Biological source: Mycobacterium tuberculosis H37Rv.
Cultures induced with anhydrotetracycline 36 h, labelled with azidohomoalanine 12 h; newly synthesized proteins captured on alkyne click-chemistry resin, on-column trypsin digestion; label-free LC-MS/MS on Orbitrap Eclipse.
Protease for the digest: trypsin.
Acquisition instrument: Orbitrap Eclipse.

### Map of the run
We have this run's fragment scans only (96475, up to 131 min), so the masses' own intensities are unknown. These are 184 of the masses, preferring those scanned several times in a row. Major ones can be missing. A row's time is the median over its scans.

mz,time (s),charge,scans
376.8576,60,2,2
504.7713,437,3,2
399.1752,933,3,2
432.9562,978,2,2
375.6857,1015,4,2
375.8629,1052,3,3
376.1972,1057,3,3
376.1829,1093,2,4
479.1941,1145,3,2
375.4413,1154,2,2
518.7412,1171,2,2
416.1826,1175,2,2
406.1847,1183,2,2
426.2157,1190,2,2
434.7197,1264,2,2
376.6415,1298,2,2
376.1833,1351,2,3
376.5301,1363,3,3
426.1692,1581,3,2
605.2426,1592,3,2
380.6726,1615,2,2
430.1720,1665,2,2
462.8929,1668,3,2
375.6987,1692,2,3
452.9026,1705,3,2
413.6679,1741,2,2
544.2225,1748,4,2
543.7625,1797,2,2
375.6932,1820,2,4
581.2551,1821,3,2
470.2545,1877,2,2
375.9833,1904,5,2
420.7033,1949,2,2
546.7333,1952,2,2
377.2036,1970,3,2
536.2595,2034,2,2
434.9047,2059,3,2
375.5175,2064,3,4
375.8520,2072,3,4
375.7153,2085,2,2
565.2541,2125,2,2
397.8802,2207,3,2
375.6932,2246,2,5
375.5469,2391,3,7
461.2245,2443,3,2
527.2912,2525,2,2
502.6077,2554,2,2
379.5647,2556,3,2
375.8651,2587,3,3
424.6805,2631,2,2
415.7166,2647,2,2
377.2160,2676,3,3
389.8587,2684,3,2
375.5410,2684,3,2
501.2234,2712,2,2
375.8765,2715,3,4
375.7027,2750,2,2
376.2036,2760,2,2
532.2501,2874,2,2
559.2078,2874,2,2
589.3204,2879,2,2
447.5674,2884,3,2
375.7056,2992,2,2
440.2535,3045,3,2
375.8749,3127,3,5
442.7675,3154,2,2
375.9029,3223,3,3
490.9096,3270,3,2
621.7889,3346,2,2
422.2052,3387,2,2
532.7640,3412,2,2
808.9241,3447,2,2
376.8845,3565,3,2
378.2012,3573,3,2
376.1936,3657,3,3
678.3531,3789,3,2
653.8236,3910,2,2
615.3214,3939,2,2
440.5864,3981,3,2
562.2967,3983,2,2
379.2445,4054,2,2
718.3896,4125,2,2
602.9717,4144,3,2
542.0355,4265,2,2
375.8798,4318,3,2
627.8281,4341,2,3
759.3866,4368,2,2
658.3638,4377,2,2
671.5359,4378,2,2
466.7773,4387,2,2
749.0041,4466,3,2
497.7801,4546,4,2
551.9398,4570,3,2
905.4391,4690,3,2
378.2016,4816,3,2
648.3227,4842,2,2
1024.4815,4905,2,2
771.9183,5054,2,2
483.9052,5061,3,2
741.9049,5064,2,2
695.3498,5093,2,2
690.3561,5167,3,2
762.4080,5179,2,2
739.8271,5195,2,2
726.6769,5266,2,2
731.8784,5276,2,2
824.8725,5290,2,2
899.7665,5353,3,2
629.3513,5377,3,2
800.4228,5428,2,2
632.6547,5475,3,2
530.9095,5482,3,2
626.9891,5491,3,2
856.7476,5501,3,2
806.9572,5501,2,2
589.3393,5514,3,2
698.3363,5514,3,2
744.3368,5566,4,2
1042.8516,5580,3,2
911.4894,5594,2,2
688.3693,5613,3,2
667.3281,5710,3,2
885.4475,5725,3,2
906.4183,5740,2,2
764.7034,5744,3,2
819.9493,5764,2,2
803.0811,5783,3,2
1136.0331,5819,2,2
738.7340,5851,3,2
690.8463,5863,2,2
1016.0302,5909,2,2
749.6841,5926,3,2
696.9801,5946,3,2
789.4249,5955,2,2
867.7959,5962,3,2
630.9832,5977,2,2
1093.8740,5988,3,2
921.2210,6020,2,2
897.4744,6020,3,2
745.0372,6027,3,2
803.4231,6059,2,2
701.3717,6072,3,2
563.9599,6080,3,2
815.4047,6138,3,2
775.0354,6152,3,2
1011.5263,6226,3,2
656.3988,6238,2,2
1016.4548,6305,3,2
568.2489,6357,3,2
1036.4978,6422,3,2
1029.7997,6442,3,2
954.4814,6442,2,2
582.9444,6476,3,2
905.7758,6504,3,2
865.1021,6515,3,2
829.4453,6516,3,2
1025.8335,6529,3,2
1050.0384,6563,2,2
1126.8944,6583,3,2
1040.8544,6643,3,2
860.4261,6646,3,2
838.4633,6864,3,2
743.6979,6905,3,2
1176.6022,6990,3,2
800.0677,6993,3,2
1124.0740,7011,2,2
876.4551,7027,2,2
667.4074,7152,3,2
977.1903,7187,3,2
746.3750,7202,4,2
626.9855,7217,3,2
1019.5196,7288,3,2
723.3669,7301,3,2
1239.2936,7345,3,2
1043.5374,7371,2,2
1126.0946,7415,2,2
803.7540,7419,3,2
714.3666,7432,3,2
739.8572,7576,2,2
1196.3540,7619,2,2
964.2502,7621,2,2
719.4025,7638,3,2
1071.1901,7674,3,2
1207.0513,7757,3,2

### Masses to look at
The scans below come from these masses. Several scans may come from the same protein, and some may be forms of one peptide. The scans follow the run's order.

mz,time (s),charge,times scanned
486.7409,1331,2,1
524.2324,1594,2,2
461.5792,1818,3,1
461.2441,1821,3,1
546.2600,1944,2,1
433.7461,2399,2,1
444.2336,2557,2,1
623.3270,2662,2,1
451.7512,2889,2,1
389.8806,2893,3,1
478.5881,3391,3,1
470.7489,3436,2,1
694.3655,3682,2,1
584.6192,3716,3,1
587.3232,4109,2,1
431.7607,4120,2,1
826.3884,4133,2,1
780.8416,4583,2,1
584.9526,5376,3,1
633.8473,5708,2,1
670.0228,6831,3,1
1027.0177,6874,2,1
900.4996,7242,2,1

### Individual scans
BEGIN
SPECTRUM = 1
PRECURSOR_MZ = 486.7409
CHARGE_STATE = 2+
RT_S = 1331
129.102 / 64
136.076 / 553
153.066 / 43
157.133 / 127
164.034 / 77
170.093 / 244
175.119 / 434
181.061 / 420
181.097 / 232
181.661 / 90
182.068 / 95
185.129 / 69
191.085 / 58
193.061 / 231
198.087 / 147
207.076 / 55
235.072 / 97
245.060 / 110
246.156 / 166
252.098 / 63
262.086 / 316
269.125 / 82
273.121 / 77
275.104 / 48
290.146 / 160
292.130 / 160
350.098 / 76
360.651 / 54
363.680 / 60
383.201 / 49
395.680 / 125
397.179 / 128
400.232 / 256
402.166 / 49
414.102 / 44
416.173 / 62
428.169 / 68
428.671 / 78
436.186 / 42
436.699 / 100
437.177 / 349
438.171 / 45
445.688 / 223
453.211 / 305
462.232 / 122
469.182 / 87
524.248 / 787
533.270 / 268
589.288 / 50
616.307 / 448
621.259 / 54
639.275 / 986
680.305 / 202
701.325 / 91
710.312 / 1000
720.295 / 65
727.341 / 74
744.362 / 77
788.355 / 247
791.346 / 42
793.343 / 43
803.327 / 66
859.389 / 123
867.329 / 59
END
Peak annotations: {"175.119": "y1", "400.232": "y3", "701.325": "y6", "788.355": "y7", "859.389": "y8", "185.129": "b2", "383.201": "y3-NH3", "157.133": "a2"}
Proposed sequence: LASGEDPQR (90%)
From: HTH-type transcriptional repressor Rv1474c (Rv1474c, O53165)
Likely co-fragmented peptide: NM(+15.99)ADAYDR (2+), giving b2 262.086, y2 290.146, y3 453.211, y4 524.248, y5 639.275, y6 710.312

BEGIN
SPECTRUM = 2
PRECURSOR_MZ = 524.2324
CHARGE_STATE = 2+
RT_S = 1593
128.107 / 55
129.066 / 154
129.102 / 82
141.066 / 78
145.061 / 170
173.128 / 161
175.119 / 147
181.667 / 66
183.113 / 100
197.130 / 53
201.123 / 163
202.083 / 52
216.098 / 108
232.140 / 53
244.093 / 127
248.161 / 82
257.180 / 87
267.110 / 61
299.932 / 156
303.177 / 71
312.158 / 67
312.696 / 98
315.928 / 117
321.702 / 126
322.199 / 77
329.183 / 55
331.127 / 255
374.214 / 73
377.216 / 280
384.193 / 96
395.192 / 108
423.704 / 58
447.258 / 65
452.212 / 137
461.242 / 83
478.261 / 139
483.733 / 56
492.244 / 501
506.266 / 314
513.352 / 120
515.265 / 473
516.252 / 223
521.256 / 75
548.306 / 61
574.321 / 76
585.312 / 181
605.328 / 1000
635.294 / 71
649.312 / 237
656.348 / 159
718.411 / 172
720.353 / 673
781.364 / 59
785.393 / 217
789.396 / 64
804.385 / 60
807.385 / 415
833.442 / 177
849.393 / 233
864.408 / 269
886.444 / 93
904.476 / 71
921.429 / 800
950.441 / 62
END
Peak annotations: {"461.242": "y4", "574.321": "y5", "804.385": "y7", "129.066": "b2", "244.093": "b3", "129.102": "y1-H2O", "201.123": "y2-NH3", "329.183": "y3-NH3", "216.098": "a3"}
Proposed sequence: AGDDDLDQAK (90%)
From: Sterol 14alpha-demethylase (cyp51, P9WPP9)
Likely co-fragmented peptide: SGADLGTAQTK (2+), giving b2 145.061, y2 248.161, b4 331.127, y4 447.258, y5 548.306, y6 605.328, y7 718.411, y8 833.442, y9 904.476

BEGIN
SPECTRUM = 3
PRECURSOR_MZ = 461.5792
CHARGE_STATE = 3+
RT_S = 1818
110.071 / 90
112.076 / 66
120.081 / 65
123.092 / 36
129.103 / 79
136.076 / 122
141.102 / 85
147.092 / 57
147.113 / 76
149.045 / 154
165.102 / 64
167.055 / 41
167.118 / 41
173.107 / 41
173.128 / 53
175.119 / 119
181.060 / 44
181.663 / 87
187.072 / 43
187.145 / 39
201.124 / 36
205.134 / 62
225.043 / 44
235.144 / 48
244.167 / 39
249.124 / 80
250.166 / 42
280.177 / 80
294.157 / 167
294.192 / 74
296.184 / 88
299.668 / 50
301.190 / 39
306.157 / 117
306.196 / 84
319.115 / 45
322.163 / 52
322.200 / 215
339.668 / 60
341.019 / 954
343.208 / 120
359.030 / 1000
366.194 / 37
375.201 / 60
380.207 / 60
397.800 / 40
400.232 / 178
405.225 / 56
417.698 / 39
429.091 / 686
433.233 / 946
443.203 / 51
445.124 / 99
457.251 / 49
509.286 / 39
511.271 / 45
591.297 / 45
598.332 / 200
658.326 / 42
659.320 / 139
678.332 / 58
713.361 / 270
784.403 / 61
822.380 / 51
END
Peak annotations: {"175.119": "y1", "400.232": "y4", "598.332": "b6", "299.668": "b6++", "713.361": "b7", "784.403": "b8", "509.286": "b5-H2O"}
Proposed sequence: RPTATADAPTPGAR isolated at M+1 (70%)
From: HTH-type transcriptional repressor Rv1353c (Rv1353c, P9WMD3), if the peptide is right

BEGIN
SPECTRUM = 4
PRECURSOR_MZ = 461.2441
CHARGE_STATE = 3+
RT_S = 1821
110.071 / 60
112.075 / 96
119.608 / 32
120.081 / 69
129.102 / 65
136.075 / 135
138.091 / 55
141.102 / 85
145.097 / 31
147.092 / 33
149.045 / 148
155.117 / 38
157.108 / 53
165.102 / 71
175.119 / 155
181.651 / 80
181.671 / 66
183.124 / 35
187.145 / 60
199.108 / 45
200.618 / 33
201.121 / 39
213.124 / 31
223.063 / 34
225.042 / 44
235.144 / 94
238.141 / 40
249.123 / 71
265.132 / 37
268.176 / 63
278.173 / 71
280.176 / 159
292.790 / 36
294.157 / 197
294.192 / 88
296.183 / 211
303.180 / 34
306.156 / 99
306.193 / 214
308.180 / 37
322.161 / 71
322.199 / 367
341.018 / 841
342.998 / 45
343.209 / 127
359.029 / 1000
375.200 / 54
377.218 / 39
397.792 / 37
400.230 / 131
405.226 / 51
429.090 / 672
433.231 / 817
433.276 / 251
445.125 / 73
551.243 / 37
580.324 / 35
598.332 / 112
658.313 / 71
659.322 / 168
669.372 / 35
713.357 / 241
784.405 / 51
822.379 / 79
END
Peak annotations: {"175.119": "y1", "303.180": "y3", "400.230": "y4", "200.618": "y4++", "669.372": "y7", "598.332": "b6", "713.357": "b7", "784.405": "b8", "157.108": "y1-H2O", "580.324": "b6-H2O"}
Proposed sequence: RPTATADAPTPGAR (90%)
From: HTH-type transcriptional repressor Rv1353c (Rv1353c, P9WMD3)

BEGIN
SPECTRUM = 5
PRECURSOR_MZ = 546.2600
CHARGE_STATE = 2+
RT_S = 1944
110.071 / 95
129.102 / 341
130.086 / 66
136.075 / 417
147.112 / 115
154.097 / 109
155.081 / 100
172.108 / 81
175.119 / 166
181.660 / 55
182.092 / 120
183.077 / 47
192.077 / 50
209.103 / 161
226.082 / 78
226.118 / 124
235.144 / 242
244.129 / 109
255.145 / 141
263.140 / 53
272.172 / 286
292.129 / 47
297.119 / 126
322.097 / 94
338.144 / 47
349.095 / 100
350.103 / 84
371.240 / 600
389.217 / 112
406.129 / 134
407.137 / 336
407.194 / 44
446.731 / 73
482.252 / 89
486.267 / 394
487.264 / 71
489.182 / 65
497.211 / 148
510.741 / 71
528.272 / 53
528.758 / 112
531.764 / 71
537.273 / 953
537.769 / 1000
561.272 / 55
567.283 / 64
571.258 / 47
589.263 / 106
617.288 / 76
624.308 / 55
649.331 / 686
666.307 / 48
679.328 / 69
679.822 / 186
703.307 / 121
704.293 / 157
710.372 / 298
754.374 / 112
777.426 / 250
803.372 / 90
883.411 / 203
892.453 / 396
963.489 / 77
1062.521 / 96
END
Peak annotations: {"175.119": "y1", "754.374": "y6", "883.411": "y7", "510.741": "y8++", "209.103": "b2", "338.144": "b3", "486.267": "y4-H2O", "244.129": "y4-NH3++", "649.331": "y5-H2O", "110.071": "immonium H", "136.075": "immonium Y"}
Proposed sequence: AHESYLSER (98%)
From: DUF501 domain-containing protein (A4S10_01088, A0A066RVU5)

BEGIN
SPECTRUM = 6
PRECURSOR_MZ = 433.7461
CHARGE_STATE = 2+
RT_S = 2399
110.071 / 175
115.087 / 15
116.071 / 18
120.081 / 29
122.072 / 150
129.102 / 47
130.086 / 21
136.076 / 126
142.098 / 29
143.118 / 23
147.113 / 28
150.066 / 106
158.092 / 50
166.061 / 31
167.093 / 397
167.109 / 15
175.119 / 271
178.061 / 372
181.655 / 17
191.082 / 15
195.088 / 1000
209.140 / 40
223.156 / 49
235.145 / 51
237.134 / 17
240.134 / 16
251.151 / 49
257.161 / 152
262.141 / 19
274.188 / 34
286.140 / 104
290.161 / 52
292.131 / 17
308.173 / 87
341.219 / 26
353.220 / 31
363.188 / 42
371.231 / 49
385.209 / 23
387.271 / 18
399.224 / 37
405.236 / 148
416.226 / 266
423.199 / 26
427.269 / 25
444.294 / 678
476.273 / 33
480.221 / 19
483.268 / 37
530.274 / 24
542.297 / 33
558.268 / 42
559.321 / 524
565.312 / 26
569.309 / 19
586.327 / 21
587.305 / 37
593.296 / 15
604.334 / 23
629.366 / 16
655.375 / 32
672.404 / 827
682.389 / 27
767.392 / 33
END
Peak annotations: {"175.119": "y1", "274.188": "y2", "387.271": "y3", "444.294": "y4", "559.321": "y5", "672.404": "y6", "405.236": "y7++", "195.088": "b2", "308.173": "b3", "423.199": "b4", "480.221": "b5", "158.092": "y1-NH3", "257.161": "y2-NH3", "427.269": "y4-NH3", "542.297": "y5-NH3", "655.375": "y6-NH3", "290.161": "b3-H2O", "167.093": "a2", "223.156": "int HL-CO", "251.151": "int HL", "286.140": "int LDG", "385.209": "int DGIV", "399.224": "int LDGI", "110.071": "immonium H"}
Proposed sequence: GHLDGIVR (99%)
From: Copper-sensing transcriptional repressor CsoR (csoR, P9WP49)
Likely co-fragmented peptide: VYQLTDK (2+), giving y1 147.113, y2 262.141, y3 363.188, y4 476.273, y5 604.334, y6 767.392

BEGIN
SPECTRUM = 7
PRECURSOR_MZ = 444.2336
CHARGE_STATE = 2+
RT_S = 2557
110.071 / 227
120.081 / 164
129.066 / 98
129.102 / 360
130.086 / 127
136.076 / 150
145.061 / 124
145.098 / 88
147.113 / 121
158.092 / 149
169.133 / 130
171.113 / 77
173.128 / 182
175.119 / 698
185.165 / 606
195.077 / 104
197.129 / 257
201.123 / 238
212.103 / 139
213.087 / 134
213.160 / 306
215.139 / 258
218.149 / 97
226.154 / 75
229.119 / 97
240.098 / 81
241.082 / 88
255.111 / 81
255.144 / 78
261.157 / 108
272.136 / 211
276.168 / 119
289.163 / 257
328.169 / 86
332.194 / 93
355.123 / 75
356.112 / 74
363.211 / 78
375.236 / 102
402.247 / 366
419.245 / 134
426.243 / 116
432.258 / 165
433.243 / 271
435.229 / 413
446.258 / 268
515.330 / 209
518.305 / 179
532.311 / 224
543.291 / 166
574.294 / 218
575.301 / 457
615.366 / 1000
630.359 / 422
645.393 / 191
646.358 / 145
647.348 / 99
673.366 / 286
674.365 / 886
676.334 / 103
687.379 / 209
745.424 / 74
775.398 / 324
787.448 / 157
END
Peak annotations: {"175.119": "y1", "289.163": "y2", "402.247": "y3", "515.330": "y4", "630.359": "y5", "158.092": "y1-NH3", "272.136": "y2-NH3", "240.098": "b2-H2O", "241.082": "b2-NH3", "355.123": "b3-H2O", "356.112": "b3-NH3", "435.229": "prec-H2O++"}
Proposed sequence: QEDLLNR (99%)
From: Sterol 14alpha-demethylase (cyp51, P9WPP9)
Likely co-fragmented peptide: EIIVTAGGK (2+), giving y1 147.113, y3 261.157, y4 332.194, y5 433.243, y6 532.311, y7 645.393

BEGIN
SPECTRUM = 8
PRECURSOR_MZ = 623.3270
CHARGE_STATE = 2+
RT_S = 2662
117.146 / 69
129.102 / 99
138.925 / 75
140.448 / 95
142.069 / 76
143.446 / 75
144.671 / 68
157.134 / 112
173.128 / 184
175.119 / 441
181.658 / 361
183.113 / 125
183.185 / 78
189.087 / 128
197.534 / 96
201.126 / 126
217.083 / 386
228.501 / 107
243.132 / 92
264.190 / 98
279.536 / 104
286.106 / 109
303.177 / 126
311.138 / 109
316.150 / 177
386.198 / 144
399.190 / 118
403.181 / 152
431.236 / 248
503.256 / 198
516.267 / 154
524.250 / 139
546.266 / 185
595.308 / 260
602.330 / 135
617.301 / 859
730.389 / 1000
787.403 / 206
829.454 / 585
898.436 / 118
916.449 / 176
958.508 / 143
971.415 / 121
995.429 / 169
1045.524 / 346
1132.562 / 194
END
Peak annotations: {"175.119": "y1", "303.177": "y2", "431.236": "y3", "546.266": "y4", "617.301": "y5", "730.389": "y6", "829.454": "y7", "958.508": "y8", "1045.524": "y9", "1132.562": "y10", "201.126": "b2", "516.267": "b5", "183.113": "b2-H2O", "399.190": "b4-H2O", "173.128": "a2", "189.087": "int SE-CO", "217.083": "int SE", "316.150": "int SEV", "403.181": "int SSEV"}
Proposed sequence: LSSEVIADQQR (99%)
From: D-glycero-alpha-D-manno-heptose 7-phosphate kinase (hddA, O53637)

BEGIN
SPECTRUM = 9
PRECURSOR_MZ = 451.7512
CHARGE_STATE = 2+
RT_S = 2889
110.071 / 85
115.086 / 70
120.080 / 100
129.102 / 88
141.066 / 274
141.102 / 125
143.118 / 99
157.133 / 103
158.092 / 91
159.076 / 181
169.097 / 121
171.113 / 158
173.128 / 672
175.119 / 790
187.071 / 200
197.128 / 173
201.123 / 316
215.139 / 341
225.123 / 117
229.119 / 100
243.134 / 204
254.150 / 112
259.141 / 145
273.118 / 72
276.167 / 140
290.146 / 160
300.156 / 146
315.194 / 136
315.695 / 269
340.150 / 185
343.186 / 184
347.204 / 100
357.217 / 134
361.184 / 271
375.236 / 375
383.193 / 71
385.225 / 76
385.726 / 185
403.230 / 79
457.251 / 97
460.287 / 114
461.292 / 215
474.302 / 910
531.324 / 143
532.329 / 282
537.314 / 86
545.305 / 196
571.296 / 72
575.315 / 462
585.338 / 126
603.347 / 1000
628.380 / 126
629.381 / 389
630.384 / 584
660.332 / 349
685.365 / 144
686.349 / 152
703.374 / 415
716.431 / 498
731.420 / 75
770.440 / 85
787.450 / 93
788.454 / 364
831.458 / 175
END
Peak annotations: {"175.119": "y1", "276.167": "y2", "375.236": "y3", "474.302": "y4", "603.347": "y5", "716.431": "y6", "831.458": "y7", "187.071": "b2", "300.156": "b3", "158.092": "y1-NH3", "259.141": "y2-NH3", "585.338": "y5-H2O", "159.076": "a2"}
Proposed sequence: ADLEVVTR (99%)
From: DUF501 domain-containing protein (A4S10_01088, A0A066RVU5)
Likely co-fragmented peptide: IGTPALATR (2+), giving b2 171.113, y3 347.204, y4 460.287, y5 531.324, y6 628.380

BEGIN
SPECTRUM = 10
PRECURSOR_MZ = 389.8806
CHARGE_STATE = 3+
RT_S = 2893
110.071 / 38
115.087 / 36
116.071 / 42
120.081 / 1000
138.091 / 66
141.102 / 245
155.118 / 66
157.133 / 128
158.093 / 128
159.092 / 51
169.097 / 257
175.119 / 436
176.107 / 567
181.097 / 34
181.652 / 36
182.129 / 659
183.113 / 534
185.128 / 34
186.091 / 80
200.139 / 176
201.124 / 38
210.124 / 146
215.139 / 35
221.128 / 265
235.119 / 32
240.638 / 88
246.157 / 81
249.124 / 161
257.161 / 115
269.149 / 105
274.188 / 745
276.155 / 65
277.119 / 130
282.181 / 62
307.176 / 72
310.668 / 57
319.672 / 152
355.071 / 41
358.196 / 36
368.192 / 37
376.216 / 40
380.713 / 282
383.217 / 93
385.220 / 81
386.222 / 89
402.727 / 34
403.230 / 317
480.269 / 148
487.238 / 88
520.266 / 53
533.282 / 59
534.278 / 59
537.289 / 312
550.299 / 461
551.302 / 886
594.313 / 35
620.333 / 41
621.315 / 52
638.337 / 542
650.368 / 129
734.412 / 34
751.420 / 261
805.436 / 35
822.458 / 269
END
Peak annotations: {"175.119": "y1", "246.157": "y2", "383.217": "y3", "480.269": "y4", "240.638": "y4++", "537.289": "y5", "269.149": "y5++", "638.337": "y6", "319.672": "y6++", "751.420": "y7", "376.216": "y7++", "822.458": "y8", "307.176": "y9+++", "249.124": "b2", "158.093": "y1-NH3", "520.266": "y5-NH3", "620.333": "y6-H2O", "621.315": "y6-NH3", "310.668": "y6-H2O++", "805.436": "y8-NH3", "402.727": "y8-H2O++", "221.128": "a2", "282.181": "int PAL", "110.071": "immonium H", "120.081": "immonium F"}
Proposed sequence: FTPALTGPHAR (99%)
From: Copper-sensing transcriptional repressor CsoR (csoR, P9WP49)

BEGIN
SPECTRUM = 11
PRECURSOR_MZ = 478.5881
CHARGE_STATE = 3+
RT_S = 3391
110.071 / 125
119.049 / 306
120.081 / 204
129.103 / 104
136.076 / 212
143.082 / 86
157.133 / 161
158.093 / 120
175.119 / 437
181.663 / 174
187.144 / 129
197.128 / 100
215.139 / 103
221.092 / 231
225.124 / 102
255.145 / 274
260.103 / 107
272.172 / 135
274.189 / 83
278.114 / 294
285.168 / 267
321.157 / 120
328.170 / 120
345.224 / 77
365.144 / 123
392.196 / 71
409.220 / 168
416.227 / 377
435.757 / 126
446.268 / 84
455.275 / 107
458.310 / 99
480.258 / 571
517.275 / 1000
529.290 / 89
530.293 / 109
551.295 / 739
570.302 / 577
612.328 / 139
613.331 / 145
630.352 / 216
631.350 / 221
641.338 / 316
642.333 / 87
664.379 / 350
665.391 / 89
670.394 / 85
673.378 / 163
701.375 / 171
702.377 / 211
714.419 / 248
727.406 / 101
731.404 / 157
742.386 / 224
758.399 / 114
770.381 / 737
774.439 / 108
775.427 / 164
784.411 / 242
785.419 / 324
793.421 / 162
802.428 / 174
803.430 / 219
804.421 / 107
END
Peak annotations: {"175.119": "y1", "409.220": "y3", "480.258": "y4", "551.295": "y5", "664.379": "y6", "793.421": "y7", "455.275": "b4", "570.302": "b5", "641.338": "b6", "770.381": "b7", "158.093": "y1-NH3", "321.157": "y2-NH3", "392.196": "y3-NH3", "742.386": "a7", "136.076": "immonium Y"}
Proposed sequence: RLGQDAELAAAYR (99%)
From: DUF501 domain-containing protein (A4S10_01088, A0A066RVU5)
Likely co-fragmented peptide: RQPFTATITGSPR (3+), giving y2 272.172, b2 285.168, y4 416.227, y5 517.275, b4 529.290, b6 701.375, y7 731.404, b7 802.428

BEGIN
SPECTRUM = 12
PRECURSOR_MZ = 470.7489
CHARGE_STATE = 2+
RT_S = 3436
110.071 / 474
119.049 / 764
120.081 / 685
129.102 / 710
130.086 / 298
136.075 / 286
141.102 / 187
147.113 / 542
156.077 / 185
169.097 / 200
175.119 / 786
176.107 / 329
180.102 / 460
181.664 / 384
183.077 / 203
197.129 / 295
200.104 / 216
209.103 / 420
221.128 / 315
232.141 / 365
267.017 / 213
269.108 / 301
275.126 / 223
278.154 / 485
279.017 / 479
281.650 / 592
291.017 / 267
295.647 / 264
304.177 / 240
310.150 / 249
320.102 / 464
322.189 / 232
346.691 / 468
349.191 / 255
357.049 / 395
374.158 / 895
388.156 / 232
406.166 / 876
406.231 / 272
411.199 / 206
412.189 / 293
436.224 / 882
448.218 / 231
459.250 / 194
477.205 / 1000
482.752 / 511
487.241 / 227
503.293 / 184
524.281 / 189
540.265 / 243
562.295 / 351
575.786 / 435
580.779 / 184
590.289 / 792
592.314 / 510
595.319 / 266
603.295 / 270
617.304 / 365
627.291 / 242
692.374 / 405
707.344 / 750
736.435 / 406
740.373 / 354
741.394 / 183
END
Relative to scan 10, the neutral mass is about 227.14 Da lighter. Shifted by that mass: scan 10's y3 to 156.077 (y1 here), y5 to 310.150 (y3 here), y6 to 411.199 (y4 here), y7 to 524.281 (y5 here), y8 to 595.319 (y6 here).
Peak annotations: {"156.077": "y1", "310.150": "y3", "411.199": "y4", "524.281": "y5", "595.319": "y6", "692.374": "y7", "346.691": "y7++", "221.128": "a2", "110.071": "immonium H", "120.081": "immonium F"}
Proposed sequence: FTPALTGPH (90%)
From: Copper-sensing transcriptional repressor CsoR (csoR, P9WP49)

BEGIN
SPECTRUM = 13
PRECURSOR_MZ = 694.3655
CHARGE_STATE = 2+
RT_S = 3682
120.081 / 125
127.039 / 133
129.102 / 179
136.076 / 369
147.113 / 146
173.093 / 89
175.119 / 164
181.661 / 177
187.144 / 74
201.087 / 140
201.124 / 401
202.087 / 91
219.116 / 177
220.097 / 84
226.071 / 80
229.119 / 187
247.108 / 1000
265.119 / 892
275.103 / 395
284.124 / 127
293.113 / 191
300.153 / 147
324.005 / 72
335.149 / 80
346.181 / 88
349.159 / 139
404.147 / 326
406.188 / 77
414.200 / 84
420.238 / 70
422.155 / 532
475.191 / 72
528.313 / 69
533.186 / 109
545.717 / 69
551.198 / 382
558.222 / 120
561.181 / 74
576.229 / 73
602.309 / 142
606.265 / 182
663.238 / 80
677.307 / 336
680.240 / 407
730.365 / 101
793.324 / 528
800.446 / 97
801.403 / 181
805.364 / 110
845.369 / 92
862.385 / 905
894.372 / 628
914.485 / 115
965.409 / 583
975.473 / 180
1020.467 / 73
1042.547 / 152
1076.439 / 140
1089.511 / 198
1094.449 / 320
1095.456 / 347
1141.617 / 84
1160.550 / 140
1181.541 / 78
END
Peak annotations: {"175.119": "y1", "602.309": "y5", "730.365": "y6", "801.403": "y7", "914.485": "y8", "1042.547": "y9", "1141.617": "y10", "247.108": "b2", "346.181": "b3", "219.116": "a2"}
Proposed sequence: M(+15.99)VVQLAQPAC(+57.02)VR (99%)
From: Sterol 14alpha-demethylase (cyp51, P9WPP9)
Likely co-fragmented peptide: DIANLGQAAEAC(+57.02)R (2+), giving b2 229.119, b3 300.153, y2 335.149, y3 406.188, b4 414.200, y5 606.265, y6 677.307, y7 805.364, y8 862.385, y9 975.473, y10 1089.511, y11 1160.550

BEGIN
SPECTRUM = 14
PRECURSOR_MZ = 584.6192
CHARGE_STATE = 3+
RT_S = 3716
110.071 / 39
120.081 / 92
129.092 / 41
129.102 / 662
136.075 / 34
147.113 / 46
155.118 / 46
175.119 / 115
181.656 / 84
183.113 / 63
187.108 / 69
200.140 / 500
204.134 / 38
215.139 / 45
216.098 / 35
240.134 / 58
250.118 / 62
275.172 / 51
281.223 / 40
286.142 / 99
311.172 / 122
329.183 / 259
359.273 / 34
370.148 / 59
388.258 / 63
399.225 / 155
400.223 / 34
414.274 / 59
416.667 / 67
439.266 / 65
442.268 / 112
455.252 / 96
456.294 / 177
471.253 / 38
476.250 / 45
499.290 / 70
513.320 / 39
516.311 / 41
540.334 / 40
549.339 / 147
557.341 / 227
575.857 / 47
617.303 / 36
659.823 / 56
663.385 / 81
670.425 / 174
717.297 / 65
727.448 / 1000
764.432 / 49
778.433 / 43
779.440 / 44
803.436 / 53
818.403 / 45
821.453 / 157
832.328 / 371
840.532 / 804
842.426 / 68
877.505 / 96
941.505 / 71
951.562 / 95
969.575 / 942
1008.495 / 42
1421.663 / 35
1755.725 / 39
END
Peak annotations: {"147.113": "y1", "204.134": "y2", "275.172": "y3", "388.258": "y4", "516.311": "y5", "663.385": "y6", "764.432": "y7", "821.453": "y8", "717.297": "b6", "832.328": "b7", "416.667": "b7++", "129.102": "y1-H2O", "187.108": "y2-NH3", "499.290": "y5-NH3", "803.436": "y8-H2O", "120.081": "b2-NH3++"}
Proposed sequence: VRDEC(+57.02)GDVGTFQLAGK (99%)
From: Sterol 14alpha-demethylase (cyp51, P9WPP9)
Likely co-fragmented peptide: AKELGLTPLAR (2+), giving y1 175.119, b2 200.140, b3 329.183, b4 442.268, y4 456.294, y5 557.341, y6 670.425, y7 727.448, y8 840.532, y9 969.575

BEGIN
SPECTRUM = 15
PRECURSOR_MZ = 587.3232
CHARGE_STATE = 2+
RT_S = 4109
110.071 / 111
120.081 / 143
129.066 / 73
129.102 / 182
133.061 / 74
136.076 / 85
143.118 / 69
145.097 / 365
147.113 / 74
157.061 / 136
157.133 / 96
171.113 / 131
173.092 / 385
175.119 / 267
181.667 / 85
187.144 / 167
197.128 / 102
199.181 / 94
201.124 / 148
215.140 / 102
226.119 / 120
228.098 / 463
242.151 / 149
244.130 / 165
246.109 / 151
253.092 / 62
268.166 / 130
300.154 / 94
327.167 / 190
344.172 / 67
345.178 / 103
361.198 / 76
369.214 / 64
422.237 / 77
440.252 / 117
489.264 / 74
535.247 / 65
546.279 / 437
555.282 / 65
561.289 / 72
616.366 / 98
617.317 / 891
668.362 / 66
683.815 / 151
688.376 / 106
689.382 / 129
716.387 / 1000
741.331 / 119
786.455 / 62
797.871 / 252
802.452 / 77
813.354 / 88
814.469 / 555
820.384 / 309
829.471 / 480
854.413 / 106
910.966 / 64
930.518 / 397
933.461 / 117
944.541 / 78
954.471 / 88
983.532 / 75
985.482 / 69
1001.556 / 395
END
Peak annotations: {"175.119": "y1", "361.198": "y2", "546.279": "y4", "617.317": "y5", "716.387": "y6", "829.471": "y7", "930.518": "y8", "1001.556": "y9", "173.092": "b2", "244.130": "b3", "345.178": "b4", "344.172": "y2-NH3", "226.119": "b3-H2O", "327.167": "b4-H2O", "440.252": "b5-H2O", "145.097": "a2", "129.066": "int AG", "187.144": "int TL-CO", "197.128": "int TL-H2O", "215.140": "int TL"}
Proposed sequence: TAATLVAGQWR (99%)
From: DUF501 domain-containing protein (A4S10_01088, A0A066RVU5)
Likely co-fragmented peptide: LGALGDLTDSGR (2+), giving b2 171.113, b3 242.151, y5 535.247, y8 820.384, y9 933.461

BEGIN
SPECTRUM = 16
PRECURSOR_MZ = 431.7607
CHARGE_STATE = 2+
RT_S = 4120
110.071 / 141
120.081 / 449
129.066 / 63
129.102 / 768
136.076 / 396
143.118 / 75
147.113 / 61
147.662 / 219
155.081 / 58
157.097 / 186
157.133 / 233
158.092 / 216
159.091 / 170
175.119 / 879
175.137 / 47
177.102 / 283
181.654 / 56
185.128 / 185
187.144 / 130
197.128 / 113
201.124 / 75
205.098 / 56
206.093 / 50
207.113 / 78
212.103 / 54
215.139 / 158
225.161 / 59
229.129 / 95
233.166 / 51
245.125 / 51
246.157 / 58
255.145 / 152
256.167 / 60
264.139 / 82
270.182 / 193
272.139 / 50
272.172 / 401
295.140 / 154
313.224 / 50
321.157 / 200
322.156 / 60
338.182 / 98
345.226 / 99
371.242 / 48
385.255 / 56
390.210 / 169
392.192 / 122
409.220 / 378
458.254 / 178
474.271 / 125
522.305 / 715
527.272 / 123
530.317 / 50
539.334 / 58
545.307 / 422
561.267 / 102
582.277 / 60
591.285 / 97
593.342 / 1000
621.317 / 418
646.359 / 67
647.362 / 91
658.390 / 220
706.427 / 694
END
Peak annotations: {"175.119": "y1", "338.182": "y2", "409.220": "y3", "522.305": "y4", "593.342": "y5", "706.427": "y6", "157.097": "b2", "270.182": "b3", "158.092": "y1-NH3", "321.157": "y2-NH3", "392.192": "y3-NH3", "129.102": "a2", "157.133": "int LA-CO", "185.128": "int LA", "256.167": "int AIA", "136.076": "immonium Y"}
Proposed sequence: GVLAIAYR (99%)
From: DUF501 domain-containing protein (A4S10_01088, A0A066RVU5)
Likely co-fragmented peptide: GFLAEVAR (2+), giving b2 205.098, y2 246.157, y3 345.226, y4 474.271, y5 545.307, y6 658.390

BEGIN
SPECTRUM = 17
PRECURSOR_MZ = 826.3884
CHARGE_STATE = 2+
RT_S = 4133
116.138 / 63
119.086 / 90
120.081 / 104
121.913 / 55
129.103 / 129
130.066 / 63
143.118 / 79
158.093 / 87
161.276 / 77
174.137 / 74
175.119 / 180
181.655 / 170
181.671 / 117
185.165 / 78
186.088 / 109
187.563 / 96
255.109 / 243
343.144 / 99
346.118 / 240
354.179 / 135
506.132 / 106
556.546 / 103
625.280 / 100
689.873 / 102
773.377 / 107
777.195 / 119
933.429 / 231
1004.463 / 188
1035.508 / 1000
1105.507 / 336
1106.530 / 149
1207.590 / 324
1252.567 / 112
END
Peak annotations: {"175.119": "y1", "1035.508": "y9", "1207.590": "y11", "186.088": "b2", "346.118": "b3", "158.093": "a2"}
Proposed sequence: NAC(+57.02)VTAPGLGC(+57.02)YNVR (90%)
From: Phospho-N-acetylmuramoyl-pentapeptide-transferase (mraY, P9WMW7)

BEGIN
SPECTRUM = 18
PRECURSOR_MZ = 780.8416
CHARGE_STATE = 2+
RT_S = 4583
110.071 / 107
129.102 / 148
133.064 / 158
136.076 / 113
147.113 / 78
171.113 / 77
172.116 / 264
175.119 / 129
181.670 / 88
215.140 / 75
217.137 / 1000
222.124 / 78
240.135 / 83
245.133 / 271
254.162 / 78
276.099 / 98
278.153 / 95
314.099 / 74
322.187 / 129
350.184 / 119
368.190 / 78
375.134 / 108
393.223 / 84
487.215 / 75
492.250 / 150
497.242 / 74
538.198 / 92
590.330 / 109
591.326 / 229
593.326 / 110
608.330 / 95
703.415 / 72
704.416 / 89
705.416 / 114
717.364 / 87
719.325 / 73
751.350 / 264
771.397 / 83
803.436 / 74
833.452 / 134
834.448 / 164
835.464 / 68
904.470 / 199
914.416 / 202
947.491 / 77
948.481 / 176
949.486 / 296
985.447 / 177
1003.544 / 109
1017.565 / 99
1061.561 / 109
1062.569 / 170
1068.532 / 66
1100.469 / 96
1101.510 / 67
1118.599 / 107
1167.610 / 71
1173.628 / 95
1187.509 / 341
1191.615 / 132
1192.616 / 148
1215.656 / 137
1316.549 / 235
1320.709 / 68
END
Peak annotations: {"147.113": "y1", "278.153": "y2", "492.250": "y4", "591.326": "y5", "751.350": "y6", "914.416": "y7", "985.447": "y8", "1100.469": "y9", "1187.509": "y10", "1316.549": "y11", "245.133": "b2", "129.102": "y1-H2O", "217.137": "a2", "375.134": "int C(+57.02)VD", "538.198": "int YC(+57.02)VD", "136.076": "immonium Y"}
Proposed sequence: MLESDAYC(+57.02)VDVMK (99%)
From: Copper-sensing transcriptional repressor CsoR (csoR, P9WP49)

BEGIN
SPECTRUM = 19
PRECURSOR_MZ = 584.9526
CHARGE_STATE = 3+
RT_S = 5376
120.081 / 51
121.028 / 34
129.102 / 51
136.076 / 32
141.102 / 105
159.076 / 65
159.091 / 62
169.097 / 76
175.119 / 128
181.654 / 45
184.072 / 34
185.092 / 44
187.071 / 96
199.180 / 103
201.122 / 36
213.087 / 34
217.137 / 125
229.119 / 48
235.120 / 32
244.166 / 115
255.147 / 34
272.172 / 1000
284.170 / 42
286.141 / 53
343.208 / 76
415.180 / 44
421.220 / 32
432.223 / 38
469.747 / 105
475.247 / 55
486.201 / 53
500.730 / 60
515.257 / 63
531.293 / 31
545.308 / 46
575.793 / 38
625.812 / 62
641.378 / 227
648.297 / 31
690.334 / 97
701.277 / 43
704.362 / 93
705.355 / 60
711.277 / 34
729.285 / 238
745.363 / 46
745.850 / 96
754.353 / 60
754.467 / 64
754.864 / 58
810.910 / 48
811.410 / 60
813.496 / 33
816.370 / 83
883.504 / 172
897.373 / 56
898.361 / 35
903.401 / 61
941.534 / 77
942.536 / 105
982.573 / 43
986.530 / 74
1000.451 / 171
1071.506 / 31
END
Peak annotations: {"175.119": "y1", "343.208": "y3", "421.220": "y7++", "469.747": "y8++", "575.793": "y10++", "120.081": "immonium F"}
Proposed sequence: IPEDFPDPHDFVPAR isolated at M+1 (75%)
From: Sterol 14alpha-demethylase (cyp51, P9WPP9), if the peptide is right

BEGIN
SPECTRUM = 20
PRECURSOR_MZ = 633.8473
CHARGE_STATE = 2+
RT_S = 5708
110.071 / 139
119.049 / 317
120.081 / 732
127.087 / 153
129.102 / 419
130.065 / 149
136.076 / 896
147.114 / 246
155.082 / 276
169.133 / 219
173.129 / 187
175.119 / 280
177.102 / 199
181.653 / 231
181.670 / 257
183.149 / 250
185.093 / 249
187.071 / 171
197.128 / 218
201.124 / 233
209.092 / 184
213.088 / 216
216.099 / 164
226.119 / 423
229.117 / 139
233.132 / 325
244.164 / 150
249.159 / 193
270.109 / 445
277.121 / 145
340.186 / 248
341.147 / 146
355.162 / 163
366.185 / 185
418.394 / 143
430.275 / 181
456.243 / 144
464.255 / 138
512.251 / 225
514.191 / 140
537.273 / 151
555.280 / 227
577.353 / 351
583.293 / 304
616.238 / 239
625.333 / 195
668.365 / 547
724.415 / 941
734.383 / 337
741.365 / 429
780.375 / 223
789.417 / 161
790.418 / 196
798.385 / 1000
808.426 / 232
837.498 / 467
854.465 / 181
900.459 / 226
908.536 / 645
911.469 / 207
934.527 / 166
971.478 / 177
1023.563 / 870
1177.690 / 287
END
Peak annotations: {"175.119": "y1", "430.275": "y4", "724.415": "y6", "837.498": "y7", "908.536": "y8", "1023.563": "y9", "226.119": "b2-H2O", "341.147": "b3-H2O", "625.333": "prec-NH3++", "120.081": "immonium F"}
Proposed sequence: DKDALFFALAR (99%)
From: HTH-type transcriptional repressor Rv1474c (Rv1474c, O53165)
Likely co-fragmented peptide: GTPLEGSAIYLGGTAAM(+15.99)FK (3+), giving y1 147.114, y4 512.251, b6 555.280, y5 583.293, y7 741.365, y8 798.385, y9 911.469

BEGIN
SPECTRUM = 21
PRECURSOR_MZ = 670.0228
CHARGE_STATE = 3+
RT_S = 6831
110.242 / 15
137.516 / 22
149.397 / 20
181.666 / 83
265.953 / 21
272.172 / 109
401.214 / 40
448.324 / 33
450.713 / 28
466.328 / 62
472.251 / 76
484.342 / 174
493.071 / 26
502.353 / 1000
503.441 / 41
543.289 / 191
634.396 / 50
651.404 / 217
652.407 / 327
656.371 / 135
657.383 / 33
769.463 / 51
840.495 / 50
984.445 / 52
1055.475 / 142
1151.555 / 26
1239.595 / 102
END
Peak annotations: {"272.172": "y2", "401.214": "y3", "472.251": "y4", "543.289": "y5", "656.371": "y6", "769.463": "y7", "840.495": "y8", "984.445": "b10", "1055.475": "b11", "1239.595": "b13"}
Proposed sequence: GPGLNPFGDEALALLAAEPR (90%)
From: DUF501 domain-containing protein (A4S10_01088, A0A066RVU5)

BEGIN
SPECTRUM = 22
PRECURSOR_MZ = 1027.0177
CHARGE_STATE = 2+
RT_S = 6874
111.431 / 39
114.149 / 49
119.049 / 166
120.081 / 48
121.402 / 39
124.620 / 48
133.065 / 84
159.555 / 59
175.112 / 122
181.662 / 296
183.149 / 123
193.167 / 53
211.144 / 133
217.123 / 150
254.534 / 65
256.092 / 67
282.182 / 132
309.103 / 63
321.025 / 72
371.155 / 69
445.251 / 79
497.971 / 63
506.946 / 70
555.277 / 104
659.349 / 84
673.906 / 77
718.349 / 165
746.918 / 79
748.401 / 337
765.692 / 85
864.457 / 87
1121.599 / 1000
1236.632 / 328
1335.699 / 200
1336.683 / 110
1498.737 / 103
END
Peak annotations: {"748.401": "y6", "1121.599": "y9", "1236.632": "y10", "1335.699": "y11", "1498.737": "y12", "371.155": "b4", "555.277": "b6", "718.349": "b7", "659.349": "y11-H2O++", "256.092": "b3-H2O", "183.149": "int PL-CO", "211.144": "int PL", "282.182": "int PLA", "120.081": "immonium F"}
Proposed sequence: GTDPLAYVDPYLPIESFR (90%)
From: Sterol 14alpha-demethylase (cyp51, P9WPP9)

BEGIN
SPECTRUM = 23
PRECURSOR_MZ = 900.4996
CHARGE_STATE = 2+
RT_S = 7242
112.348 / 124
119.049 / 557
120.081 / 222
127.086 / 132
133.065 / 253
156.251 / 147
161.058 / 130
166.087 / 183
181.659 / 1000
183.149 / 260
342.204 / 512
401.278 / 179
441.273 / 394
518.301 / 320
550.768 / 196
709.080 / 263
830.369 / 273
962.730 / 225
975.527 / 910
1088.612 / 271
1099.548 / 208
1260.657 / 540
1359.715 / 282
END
Peak annotations: {"975.527": "y9", "1088.612": "y10", "1260.657": "y12", "1359.715": "y13", "342.204": "b3", "441.273": "b4", "120.081": "immonium F"}
Proposed sequence: DLLVVGDIPGFADSLLR (90%)
From: D-glycero-alpha-D-manno-heptose 7-phosphate kinase (hddA, O53637)

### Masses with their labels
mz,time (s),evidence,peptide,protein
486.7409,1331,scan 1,LASGEDPQR,Rv1474c
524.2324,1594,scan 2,AGDDDLDQAK,cyp51
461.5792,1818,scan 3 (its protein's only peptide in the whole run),RPTATADAPTPGAR isolated at M+1 (uncertain),"Rv1353c, if the peptide is right (rests on one peptide)"
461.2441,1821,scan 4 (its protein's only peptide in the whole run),RPTATADAPTPGAR,Rv1353c (rests on one peptide)
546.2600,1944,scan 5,AHESYLSER,DUF501 domain-containing protein (A0A066RVU5)
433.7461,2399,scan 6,GHLDGIVR,csoR
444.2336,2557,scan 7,QEDLLNR,cyp51
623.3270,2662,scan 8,LSSEVIADQQR,hddA
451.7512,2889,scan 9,ADLEVVTR,DUF501 domain-containing protein (A0A066RVU5)
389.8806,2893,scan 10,FTPALTGPHAR,csoR
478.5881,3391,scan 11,RLGQDAELAAAYR,DUF501 domain-containing protein (A0A066RVU5)
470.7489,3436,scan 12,FTPALTGPH,csoR
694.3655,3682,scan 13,M(+15.99)VVQLAQPAC(+57.02)VR,cyp51
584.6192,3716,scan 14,VRDEC(+57.02)GDVGTFQLAGK,cyp51
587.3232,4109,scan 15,TAATLVAGQWR,DUF501 domain-containing protein (A0A066RVU5)
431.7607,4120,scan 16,GVLAIAYR,DUF501 domain-containing protein (A0A066RVU5)
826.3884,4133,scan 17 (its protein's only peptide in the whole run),NAC(+57.02)VTAPGLGC(+57.02)YNVR,mraY (rests on one peptide)
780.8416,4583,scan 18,MLESDAYC(+57.02)VDVMK,csoR
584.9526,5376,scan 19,IPEDFPDPHDFVPAR isolated at M+1 (uncertain),"cyp51, if the peptide is right"
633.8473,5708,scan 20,DKDALFFALAR,Rv1474c
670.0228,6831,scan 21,GPGLNPFGDEALALLAAEPR,DUF501 domain-containing protein (A0A066RVU5)
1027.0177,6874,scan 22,GTDPLAYVDPYLPIESFR,cyp51
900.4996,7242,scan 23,DLLVVGDIPGFADSLLR,hddA

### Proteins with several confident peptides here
- Scans 1 and 20: 2 peptides of HTH-type transcriptional repressor Rv1474c (Rv1474c, O53165). These scans cover residues 54-64 and 164-172 of its 187 residues.
- Scans 2, 7, 13, 14 and 22: 5 peptides of Sterol 14alpha-demethylase (cyp51, P9WPP9). These scans cover residues 33-48, 65-74, 175-192, 375-381 and 433-444 of its 451 residues. Scan 19 may belong here too.
- Scans 5, 9, 11, 15, 16 and 21: 6 peptides of DUF501 domain-containing protein (A4S10_01088, A0A066RVU5). These scans cover residues 5-12, 20-27, 78-90, 92-100 and 133-163 of its 163 residues.
- Scans 6, 10, 12 and 18: 4 peptides of Copper-sensing transcriptional repressor CsoR (csoR, P9WP49). These scans cover residues 21-41 and 88-98 of its 119 residues.
- Scans 8 and 23: 2 peptides of D-glycero-alpha-D-manno-heptose 7-phosphate kinase (hddA, O53637). These scans cover residues 210-220 and 245-261 of its 386 residues.